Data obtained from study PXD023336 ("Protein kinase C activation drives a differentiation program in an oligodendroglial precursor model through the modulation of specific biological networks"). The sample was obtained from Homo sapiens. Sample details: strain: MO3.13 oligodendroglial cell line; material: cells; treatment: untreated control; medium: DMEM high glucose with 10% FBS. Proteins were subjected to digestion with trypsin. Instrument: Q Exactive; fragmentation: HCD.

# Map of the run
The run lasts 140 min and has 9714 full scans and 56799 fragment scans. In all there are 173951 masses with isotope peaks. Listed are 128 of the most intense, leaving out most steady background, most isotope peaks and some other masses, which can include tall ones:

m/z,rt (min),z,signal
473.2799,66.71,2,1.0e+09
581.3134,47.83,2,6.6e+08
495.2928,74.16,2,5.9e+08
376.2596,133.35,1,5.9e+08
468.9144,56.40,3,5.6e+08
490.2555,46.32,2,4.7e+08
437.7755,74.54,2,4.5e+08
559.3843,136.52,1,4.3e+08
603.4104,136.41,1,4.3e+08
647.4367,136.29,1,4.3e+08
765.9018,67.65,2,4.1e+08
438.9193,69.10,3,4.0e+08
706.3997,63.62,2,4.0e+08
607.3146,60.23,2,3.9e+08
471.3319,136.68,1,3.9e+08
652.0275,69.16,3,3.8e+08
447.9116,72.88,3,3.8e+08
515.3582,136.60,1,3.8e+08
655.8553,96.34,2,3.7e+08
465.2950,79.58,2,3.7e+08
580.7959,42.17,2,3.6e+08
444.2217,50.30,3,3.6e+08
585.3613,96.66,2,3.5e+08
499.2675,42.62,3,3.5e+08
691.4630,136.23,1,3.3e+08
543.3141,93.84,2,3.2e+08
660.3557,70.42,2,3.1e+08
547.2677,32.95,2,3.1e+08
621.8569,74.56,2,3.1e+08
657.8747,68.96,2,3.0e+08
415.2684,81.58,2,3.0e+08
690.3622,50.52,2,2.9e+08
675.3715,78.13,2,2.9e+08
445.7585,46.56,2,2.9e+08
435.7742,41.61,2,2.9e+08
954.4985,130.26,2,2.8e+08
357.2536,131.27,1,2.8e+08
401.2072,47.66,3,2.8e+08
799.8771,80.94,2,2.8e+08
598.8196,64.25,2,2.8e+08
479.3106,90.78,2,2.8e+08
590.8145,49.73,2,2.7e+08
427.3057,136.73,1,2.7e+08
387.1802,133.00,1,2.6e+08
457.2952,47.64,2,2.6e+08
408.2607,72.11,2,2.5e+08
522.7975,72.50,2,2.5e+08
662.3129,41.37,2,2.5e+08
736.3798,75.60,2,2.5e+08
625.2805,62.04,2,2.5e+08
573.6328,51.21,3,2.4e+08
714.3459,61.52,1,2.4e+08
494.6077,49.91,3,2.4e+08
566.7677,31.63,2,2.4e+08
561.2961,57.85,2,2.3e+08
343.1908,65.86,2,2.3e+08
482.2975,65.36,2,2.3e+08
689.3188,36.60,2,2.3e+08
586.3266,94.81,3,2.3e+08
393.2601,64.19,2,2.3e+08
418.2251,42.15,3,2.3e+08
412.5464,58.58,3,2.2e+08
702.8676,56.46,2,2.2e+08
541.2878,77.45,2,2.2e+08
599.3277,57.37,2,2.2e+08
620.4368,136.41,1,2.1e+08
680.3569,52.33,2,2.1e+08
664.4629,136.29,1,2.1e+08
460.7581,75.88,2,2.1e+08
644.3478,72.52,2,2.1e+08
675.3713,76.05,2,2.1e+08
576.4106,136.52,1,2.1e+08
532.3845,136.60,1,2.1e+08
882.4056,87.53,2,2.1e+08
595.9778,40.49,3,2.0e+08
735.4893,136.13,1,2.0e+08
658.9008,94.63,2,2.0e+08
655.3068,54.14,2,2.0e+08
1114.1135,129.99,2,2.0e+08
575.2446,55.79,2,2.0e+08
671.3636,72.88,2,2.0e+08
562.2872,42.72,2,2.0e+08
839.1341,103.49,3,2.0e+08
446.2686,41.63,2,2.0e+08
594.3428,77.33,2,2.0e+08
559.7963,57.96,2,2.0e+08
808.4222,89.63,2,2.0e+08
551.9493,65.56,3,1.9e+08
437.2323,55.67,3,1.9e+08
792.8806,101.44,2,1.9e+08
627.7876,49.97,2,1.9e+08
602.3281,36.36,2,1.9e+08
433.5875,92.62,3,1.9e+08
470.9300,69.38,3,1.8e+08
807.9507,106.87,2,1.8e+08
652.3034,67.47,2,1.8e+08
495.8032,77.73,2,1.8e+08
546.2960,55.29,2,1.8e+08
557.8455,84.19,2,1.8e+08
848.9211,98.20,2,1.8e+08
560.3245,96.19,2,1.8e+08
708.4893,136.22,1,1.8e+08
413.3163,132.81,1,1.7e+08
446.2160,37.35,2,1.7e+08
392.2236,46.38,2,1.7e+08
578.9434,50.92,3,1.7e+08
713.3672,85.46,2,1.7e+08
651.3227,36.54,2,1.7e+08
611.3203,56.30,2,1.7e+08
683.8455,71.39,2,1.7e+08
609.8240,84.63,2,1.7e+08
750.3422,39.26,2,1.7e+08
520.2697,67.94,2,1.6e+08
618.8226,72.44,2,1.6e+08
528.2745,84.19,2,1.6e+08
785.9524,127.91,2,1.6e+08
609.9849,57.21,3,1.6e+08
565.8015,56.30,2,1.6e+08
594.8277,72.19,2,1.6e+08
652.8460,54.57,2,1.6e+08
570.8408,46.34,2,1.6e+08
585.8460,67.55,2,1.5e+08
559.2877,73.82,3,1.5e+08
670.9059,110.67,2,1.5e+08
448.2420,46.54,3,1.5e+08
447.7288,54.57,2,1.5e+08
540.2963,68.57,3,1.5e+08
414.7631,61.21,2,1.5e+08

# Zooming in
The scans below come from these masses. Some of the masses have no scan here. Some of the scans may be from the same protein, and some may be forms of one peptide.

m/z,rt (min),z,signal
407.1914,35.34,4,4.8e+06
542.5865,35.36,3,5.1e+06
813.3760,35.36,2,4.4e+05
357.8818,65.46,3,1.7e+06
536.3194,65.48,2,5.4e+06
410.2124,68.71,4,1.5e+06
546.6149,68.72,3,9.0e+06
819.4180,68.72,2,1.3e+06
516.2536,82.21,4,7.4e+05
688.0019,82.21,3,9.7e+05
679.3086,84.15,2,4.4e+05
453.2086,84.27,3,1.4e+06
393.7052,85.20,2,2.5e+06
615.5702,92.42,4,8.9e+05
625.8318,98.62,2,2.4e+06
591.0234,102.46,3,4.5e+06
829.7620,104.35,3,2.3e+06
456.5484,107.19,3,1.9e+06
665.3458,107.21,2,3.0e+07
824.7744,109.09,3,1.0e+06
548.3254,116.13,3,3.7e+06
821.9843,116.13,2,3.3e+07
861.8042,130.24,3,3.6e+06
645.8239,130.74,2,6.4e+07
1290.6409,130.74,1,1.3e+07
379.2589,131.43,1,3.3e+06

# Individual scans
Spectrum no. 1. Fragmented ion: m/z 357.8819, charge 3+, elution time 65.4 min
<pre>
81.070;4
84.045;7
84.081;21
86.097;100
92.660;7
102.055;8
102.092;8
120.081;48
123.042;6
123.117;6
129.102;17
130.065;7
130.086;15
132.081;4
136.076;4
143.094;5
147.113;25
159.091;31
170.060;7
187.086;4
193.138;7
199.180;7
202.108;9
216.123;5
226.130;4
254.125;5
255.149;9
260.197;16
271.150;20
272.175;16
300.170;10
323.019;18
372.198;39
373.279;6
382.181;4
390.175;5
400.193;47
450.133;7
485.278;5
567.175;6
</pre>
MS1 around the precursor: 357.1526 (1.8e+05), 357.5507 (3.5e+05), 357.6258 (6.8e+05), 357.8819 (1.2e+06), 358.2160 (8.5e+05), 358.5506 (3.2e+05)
Proposed peptides:
1) RNEIWLLK [99%]
Peaks accounted for: 86.097 (imm L/I), 400.193 (b_3), 372.198 (a_3), 159.091 (imm W), 147.113 (y_1), 84.081 (imm K-NH3), 271.150 (b_2), 129.102 (y_1-H2O), 272.175 (internal IW-CO), 260.197 (y_2), 130.086 (y_1-NH3), 300.170 (internal IW), 102.055 (imm E), 84.045 (imm E-H2O), 373.279 (y_3), 254.125 (b_2-NH3), 382.181 (b_3-H2O)

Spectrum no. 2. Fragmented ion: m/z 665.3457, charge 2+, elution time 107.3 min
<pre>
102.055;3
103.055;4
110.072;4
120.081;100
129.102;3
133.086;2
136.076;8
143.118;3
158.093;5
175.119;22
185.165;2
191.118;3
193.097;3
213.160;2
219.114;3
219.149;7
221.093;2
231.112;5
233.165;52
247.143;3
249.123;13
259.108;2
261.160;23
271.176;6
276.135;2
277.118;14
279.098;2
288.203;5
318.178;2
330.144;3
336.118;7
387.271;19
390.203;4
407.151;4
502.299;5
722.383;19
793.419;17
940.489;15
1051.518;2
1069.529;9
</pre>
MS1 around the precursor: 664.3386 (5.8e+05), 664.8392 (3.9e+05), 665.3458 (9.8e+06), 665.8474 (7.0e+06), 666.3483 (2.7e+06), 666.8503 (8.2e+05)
Proposed peptides:
1) LFEFAGYDVLR [99%]
Peaks accounted for: 120.081 (imm F), 233.165 (a_2), 261.160 (b_2), 175.119 (y_1), 387.271 (y_3), 722.383 (y_6), 793.419 (y_7), 940.489 (y_8), 277.118 (internal FE), 249.123 (internal FE-CO), 1069.529 (y_9), 136.076 (imm Y), 336.118 (internal GYD), 271.176 (y_2-NH3), 502.299 (y_4), 158.093 (y_1-NH3), 288.203 (y_2), 390.203 (b_3), 102.055 (imm E), 219.114 (internal FA), 193.097 (internal GY-CO), 191.118 (internal FA-CO), 279.098 (internal YD), 276.135 (internal FAG), 185.165 (internal VL-CO), 213.160 (internal VL), 1051.518 (y_9-H2O), 259.108 (internal FE-H2O), 221.093 (internal GY)

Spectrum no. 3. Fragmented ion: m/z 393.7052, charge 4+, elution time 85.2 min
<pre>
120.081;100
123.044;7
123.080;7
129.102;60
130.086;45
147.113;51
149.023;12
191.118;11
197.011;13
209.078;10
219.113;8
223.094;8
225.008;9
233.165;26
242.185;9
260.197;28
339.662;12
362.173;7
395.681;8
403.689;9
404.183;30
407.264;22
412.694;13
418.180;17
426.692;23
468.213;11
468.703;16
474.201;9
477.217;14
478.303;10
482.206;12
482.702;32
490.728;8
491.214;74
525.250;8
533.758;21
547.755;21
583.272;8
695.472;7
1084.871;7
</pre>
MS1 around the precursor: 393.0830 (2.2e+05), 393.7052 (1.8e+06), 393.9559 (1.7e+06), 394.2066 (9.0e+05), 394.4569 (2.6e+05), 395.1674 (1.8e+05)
Proposed peptides:
1) KVESLQEEIAFLK and a calcium ion in place of two protons (+37.947 Da), position not fixed by the fragments [90%]
Peaks accounted for: 120.081 (imm F), 491.214 (b_8++), 129.102 (y_1-H2O), 147.113 (y_1), 130.086 (y_1-NH3), 482.702 (b_8-NH3++), 260.197 (y_2), 426.692 (b_7++), 407.264 (y_3), 547.755 (b_9++), 418.180 (b_7-NH3++), 482.206 (b_8-H2O++), 191.118 (internal AF-CO), 478.303 (y_4), 242.185 (y_2-H2O), 219.113 (internal AF), 583.272 (b_10++), 362.173 (b_6++)

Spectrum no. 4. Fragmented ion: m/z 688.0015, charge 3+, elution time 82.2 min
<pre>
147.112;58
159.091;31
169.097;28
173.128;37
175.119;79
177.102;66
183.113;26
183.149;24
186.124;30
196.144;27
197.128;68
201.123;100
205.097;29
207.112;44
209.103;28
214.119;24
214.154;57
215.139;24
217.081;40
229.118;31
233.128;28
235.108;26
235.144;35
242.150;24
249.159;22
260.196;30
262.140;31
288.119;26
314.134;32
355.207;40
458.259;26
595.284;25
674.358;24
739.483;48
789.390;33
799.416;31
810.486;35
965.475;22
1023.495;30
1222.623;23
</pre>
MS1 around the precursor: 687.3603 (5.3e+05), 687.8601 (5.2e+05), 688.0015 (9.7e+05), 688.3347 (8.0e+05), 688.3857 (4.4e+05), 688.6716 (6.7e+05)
Proposed peptides:
1) KVATEFESFSFDATFHAK [90%]
Peaks accounted for: 201.123 (y_2-NH3), 147.112 (y_1), 355.207 (y_3), 789.390 (y_7), 1023.495 (y_9), 674.358 (y_6)

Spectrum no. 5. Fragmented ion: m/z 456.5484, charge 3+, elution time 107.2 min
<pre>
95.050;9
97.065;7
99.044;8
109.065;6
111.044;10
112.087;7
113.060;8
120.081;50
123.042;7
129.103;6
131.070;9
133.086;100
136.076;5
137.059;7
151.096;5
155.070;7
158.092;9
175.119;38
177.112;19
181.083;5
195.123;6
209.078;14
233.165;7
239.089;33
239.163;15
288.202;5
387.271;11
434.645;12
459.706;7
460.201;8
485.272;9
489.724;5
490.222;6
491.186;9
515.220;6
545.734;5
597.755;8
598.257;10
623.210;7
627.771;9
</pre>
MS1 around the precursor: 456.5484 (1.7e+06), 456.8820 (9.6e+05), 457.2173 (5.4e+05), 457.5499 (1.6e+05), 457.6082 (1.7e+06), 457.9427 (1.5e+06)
Relative to scan 2, this peptide measures about 37.95 Da heavier. The peaks in common include that scan's y_1, y_2 and y_3.
Proposed peptides:
1) LFEFAGYDVLR plus a calcium ion in place of two protons (+37.947 Da), site not determined [90%]
Peaks accounted for: 120.081 (imm F), 175.119 (y_1), 387.271 (y_3), 158.092 (y_1-NH3), 627.771 (y_10++), 233.165 (a_2), 112.087 (imm R-NH3), 490.222 (y_8++ iso1), 288.202 (y_2), 489.724 (y_8++), 545.734 (y_9-NH3++), 136.076 (imm Y)

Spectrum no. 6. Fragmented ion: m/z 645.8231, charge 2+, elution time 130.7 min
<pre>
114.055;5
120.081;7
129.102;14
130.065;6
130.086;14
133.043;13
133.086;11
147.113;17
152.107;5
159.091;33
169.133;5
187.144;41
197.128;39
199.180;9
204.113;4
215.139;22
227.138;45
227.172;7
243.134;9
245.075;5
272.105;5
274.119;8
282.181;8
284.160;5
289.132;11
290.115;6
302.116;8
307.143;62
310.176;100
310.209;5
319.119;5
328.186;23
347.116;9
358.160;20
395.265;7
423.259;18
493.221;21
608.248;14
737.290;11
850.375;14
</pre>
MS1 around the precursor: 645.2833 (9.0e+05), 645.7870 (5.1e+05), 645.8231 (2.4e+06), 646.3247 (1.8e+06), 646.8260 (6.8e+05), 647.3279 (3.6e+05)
Proposed peptides:
1) (ac)-ALTLLEDWC(cam)K [99%]
Peaks accounted for: 310.176 (b_3-H2O), 307.143 (y_2), 227.138 (b_2), 187.144 (internal LT-CO), 197.128 (internal LT-H2O), 159.091 (imm W), 328.186 (b_3), 215.139 (internal LT), 493.221 (y_3), 358.160 (internal LED), 423.259 (b_4-H2O), 147.113 (y_1), 129.102 (y_1-H2O), 608.248 (y_4), 130.086 (y_1-NH3), 850.375 (y_6), 133.043 (imm C(cam)), 289.132 (y_2-H2O), 737.290 (y_5), 243.134 (internal LE), 347.116 (internal WC(cam)), 274.119 (internal DW-CO), 302.116 (internal DW), 290.115 (y_2-NH3), 245.075 (internal ED), 114.055 (b_1), 319.119 (internal WC(cam)-CO)

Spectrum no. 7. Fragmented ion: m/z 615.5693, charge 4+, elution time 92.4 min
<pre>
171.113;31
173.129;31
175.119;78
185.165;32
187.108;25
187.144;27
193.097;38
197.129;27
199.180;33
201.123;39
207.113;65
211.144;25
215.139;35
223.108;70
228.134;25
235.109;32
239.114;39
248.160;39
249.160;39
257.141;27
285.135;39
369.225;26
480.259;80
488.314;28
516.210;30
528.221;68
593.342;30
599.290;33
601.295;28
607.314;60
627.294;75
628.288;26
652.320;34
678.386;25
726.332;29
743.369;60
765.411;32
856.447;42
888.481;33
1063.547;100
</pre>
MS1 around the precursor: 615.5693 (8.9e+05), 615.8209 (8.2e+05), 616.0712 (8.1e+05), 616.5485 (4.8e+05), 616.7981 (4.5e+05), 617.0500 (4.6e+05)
Proposed peptides:
1) HTLQLQGLDSGFVPSVQDFDKK [60%]
2) none of these [40%]
Peaks accounted for: 1063.547 (y_9), 480.259 (b_4), 239.114 (b_2), 593.342 (b_5), 187.108 (y_3-NH3++)

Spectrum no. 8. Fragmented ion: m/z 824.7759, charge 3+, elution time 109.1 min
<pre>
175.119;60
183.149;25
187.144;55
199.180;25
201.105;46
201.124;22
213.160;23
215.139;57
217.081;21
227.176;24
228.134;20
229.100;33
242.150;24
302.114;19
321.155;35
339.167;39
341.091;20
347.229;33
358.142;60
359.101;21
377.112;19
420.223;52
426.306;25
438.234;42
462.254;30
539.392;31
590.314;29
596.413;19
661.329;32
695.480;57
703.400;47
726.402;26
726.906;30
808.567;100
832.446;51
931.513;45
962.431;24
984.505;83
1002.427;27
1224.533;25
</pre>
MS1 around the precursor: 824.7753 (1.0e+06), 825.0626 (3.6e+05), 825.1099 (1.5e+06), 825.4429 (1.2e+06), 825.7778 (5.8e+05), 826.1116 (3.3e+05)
Proposed peptides:
1) KALLIVGIPMEC(cam)SEVEIQDTVK [90%]
Peaks accounted for: 808.567 (b_8), 358.142 (internal PME), 695.480 (b_7), 832.446 (y_7), 703.400 (y_6), 931.513 (y_8), 347.229 (y_3), 539.392 (b_5), 462.254 (y_4), 590.314 (y_5), 426.306 (b_4), 359.101 (internal EC(cam)S-H2O), 377.112 (internal EC(cam)S)

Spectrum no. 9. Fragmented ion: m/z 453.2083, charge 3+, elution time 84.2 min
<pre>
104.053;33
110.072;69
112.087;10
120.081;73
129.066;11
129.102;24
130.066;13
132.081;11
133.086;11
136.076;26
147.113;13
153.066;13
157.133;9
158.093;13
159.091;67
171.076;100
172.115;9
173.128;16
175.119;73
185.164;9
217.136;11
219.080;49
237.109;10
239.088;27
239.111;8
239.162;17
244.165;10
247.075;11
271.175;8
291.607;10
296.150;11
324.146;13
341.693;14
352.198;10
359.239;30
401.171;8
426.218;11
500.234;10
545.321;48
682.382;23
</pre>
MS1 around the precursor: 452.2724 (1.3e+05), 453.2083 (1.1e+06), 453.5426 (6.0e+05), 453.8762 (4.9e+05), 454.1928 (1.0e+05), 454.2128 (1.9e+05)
Proposed peptides:
1) DMAGDWHWALR [99%]
Peaks accounted for: 175.119 (y_1), 110.072 (imm H), 159.091 (imm W), 219.080 (a_2), 545.321 (y_4), 104.053 (imm M), 359.239 (y_3), 682.382 (y_5), 341.693 (y_5++), 324.146 (internal WH), 158.093 (y_1-NH3), 296.150 (internal WH-CO), 247.075 (b_2), 426.218 (y_6-NH3++), 129.066 (internal AG), 112.087 (imm R-NH3), 271.175 (y_2-NH3)

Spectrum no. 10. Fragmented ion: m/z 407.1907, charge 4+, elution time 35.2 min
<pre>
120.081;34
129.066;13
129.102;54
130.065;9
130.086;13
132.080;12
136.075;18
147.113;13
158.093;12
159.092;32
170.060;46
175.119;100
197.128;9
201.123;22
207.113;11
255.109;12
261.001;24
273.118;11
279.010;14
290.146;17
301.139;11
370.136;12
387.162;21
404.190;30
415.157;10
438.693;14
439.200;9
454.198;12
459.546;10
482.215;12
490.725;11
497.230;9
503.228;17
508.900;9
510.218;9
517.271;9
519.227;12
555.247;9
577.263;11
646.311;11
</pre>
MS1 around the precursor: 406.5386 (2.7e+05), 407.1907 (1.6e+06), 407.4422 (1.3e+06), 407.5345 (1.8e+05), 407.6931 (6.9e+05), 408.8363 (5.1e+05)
Proposed peptides:
1) TNEKVELQELNDR + a calcium ion in place of two protons (+37.947 Da) (site open) [90%]
Peaks accounted for: 175.119 (y_1), 404.190 (y_3), 387.162 (y_3-NH3), 290.146 (y_2), 482.215 (b_8-NH3++), 158.093 (y_1-NH3), 273.118 (y_2-NH3), 577.263 (y_9++), 490.725 (b_8++), 646.311 (y_5), 555.247 (b_9++), 517.271 (y_4), 508.900 (y_12+++)

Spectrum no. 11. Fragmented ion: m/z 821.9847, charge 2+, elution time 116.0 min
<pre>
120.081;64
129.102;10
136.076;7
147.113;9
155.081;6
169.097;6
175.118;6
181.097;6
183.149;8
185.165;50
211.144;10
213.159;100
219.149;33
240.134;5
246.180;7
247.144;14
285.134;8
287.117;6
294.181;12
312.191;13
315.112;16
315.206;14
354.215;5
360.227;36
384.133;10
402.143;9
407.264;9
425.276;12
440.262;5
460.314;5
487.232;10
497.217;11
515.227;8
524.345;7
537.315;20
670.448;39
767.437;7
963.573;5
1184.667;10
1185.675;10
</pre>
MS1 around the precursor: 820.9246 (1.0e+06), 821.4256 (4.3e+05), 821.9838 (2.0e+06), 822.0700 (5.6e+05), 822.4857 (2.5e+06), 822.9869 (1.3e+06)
Proposed peptides:
1) IVFVPGC(cam)SIPLTIVK [99%]
Peaks accounted for: 213.159 (b_2), 120.081 (imm F), 185.165 (a_2), 670.448 (y_6), 360.227 (b_3), 219.149 (internal VF-CO), 315.112 (internal PGC(cam)), 247.144 (internal VF), 312.191 (internal PLT), 294.181 (internal PLT-H2O), 425.276 (internal IPLT), 129.102 (y_1-H2O), 1185.675 (y_11 iso1), 1184.667 (y_11), 211.144 (internal IP), 402.143 (internal PGC(cam)S), 147.113 (y_1), 515.227 (internal PGC(cam)SI), 183.149 (internal IP-CO), 246.180 (y_2), 524.345 (internal PLTIV), 155.081 (internal PG), 460.314 (y_4)

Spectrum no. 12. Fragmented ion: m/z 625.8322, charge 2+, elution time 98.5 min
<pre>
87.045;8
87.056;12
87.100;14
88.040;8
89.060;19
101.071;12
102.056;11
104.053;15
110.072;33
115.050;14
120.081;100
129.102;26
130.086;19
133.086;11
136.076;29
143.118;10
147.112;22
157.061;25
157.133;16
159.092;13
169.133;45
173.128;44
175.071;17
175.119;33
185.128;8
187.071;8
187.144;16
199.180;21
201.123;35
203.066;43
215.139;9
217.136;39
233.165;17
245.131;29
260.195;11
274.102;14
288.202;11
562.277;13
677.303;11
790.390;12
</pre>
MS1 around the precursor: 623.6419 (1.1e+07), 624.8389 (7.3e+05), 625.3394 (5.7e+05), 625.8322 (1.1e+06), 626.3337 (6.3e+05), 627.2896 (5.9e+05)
Proposed peptides:
1) SLLFLDNC(cam)LR [99%]
Peaks accounted for: 120.081 (imm F), 173.128 (a_2), 201.123 (b_2), 175.119 (y_1), 562.277 (y_4), 790.390 (y_6), 87.056 (imm N), 288.202 (y_2), 677.303 (y_5), 88.040 (imm D)

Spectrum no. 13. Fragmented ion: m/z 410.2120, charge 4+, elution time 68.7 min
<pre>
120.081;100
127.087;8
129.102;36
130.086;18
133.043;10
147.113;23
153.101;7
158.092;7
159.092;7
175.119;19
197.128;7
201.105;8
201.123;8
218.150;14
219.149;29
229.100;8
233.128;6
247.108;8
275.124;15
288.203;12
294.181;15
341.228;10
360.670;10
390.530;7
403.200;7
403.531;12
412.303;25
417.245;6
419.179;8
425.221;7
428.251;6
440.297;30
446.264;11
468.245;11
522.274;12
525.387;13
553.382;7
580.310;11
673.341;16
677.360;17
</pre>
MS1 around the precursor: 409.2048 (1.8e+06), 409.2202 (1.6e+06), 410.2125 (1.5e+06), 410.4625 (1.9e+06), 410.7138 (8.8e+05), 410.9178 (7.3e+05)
Proposed peptides:
1) HHSTPLIVC(cam)APMFK [90%]
Peaks accounted for: 120.081 (imm F), 129.102 (y_1-H2O), 147.113 (y_1), 130.086 (y_1-NH3), 673.341 (b_6), 275.124 (b_2), 294.181 (y_2), 522.274 (y_4), 133.043 (imm C(cam)), 425.221 (y_3)

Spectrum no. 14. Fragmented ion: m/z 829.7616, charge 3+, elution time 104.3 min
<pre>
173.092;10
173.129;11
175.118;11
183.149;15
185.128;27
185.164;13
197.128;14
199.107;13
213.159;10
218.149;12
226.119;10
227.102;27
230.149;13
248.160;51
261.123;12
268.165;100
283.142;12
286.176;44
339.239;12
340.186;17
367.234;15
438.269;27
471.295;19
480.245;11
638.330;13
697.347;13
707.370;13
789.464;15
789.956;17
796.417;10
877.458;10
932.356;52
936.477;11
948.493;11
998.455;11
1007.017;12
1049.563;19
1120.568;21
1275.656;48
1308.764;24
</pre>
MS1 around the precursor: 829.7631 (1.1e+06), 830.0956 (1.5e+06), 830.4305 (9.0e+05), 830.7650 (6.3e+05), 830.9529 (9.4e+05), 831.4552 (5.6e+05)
Proposed peptides: unknown

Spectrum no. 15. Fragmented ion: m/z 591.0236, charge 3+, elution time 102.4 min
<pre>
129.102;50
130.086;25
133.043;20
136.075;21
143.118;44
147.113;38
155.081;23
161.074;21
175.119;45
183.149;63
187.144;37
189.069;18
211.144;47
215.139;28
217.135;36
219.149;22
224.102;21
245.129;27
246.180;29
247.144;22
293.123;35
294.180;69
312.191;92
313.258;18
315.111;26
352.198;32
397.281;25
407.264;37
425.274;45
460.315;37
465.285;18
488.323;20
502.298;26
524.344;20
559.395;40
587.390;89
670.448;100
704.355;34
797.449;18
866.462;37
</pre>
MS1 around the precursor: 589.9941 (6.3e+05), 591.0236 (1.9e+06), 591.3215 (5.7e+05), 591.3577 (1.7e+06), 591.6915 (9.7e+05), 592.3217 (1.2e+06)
Against scan 11, this peptide measures about 128.09 Da heavier. The peaks in common include scan 11's y_1, y_2, y_4 and y_6. Moved by the same mass: that scan's b_3 to 488.323 (b_4 here).
Proposed peptides:
1) KIVFVPGC(cam)SIPLTIVK [90%]
Peaks accounted for: 670.448 (y_6), 312.191 (internal PLT), 587.390 (b_5), 294.180 (internal PLT-H2O), 129.102 (y_1-H2O), 425.274 (internal IPLT), 559.395 (a_5), 147.113 (y_1), 460.315 (y_4), 246.180 (y_2), 315.111 (internal PGC(cam)), 130.086 (y_1-NH3), 133.043 (imm C(cam)), 488.323 (b_4), 524.344 (internal PLTIV), 313.258 (a_3)

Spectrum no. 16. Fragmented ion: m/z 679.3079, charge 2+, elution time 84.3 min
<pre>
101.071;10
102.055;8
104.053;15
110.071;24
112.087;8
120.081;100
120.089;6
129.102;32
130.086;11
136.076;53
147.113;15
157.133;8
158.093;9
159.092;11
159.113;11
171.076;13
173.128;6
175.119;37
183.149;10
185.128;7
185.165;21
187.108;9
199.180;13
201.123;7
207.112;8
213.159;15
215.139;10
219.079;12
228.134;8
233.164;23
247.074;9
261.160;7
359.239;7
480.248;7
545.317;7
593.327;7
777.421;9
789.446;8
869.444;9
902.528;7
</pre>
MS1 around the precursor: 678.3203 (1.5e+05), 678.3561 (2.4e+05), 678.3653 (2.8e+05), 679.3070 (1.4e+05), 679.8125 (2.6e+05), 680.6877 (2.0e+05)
Same neutral mass as scan 9, at another charge and at about the same time. The peaks in common include that scan's b_2, y_1, y_3 and y_4.
Proposed peptides:
1) DMAGDWHWALR [90%]
Peaks accounted for: 175.119 (y_1), 110.071 (imm H), 104.053 (imm M), 219.079 (a_2), 159.092 (imm W), 158.093 (y_1-NH3), 247.074 (b_2), 112.087 (imm R-NH3), 359.239 (y_3), 545.317 (y_4)

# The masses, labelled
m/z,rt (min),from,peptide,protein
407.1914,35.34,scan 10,"TNEKVELQELNDR, carrying a calcium ion in place of two protons (+37.947 Da) at an undetermined site",VIM (or a close relative)
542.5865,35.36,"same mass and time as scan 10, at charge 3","TNEKVELQELNDR plus a calcium ion in place of two protons (+37.947 Da), site not determined",VIM (or a close relative)
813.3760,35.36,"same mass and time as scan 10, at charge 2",TNEKVELQELNDR + a calcium ion in place of two protons (+37.947 Da) (site open),VIM (or a close relative)
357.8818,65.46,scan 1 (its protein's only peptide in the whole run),RNEIWLLK,HEBP1 (rests on one peptide)
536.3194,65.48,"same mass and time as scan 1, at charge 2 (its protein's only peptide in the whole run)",RNEIWLLK,HEBP1 (rests on one peptide)
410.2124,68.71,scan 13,HHSTPLIVC(cam)APMFK,EIF2B2
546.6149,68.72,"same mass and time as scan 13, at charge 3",HHSTPLIVC(cam)APMFK,EIF2B2
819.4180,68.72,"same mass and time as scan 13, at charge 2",HHSTPLIVC(cam)APMFK,EIF2B2
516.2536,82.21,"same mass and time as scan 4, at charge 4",KVATEFESFSFDATFHAK,CASP3
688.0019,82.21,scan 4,KVATEFESFSFDATFHAK,CASP3
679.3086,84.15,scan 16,DMAGDWHWALR,SPNS1
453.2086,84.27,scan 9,DMAGDWHWALR,SPNS1
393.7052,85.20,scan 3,"KVESLQEEIAFLK, carrying a calcium ion in place of two protons (+37.947 Da) at an undetermined site",VIM
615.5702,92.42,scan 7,HTLQLQGLDSGFVPSVQDFDKK (uncertain),"OSBPL9, if the peptide is right"
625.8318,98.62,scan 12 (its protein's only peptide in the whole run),SLLFLDNC(cam)LR,QTRT2 (rests on one peptide)
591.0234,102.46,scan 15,KIVFVPGC(cam)SIPLTIVK,RARS1
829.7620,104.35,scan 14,unlabelled,-
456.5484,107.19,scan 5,"LFEFAGYDVLR and a calcium ion in place of two protons (+37.947 Da), position not fixed by the fragments",RARS1
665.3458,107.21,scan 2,LFEFAGYDVLR,RARS1
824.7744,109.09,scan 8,KALLIVGIPMEC(cam)SEVEIQDTVK,PNMA5
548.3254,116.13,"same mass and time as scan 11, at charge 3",IVFVPGC(cam)SIPLTIVK,RARS1
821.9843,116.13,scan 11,IVFVPGC(cam)SIPLTIVK,RARS1
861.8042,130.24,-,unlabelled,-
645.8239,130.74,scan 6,(ac)-ALTLLEDWC(cam)K,PNMA5
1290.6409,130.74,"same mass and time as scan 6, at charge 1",(ac)-ALTLLEDWC(cam)K,PNMA5
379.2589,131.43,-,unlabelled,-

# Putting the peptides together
- Scans 2, 5, 11 and 15: 3 peptides of Arginine--tRNA ligase, cytoplasmic (RARS1, P54136). These scans cover residues 224-234 and 362-377 of its 660 residues.
- Scans 3 and 10: 2 peptides of Vimentin (VIM, P08670). These scans cover residues 101-113 and 223-235 of its 466 residues. 1 of the peptides could also come from a close relative.
- Scans 6 and 8: 2 peptides of Paraneoplastic antigen-like protein 5 (PNMA5, Q96PV4). These scans cover residues 2-11 and 19-40 of its 448 residues.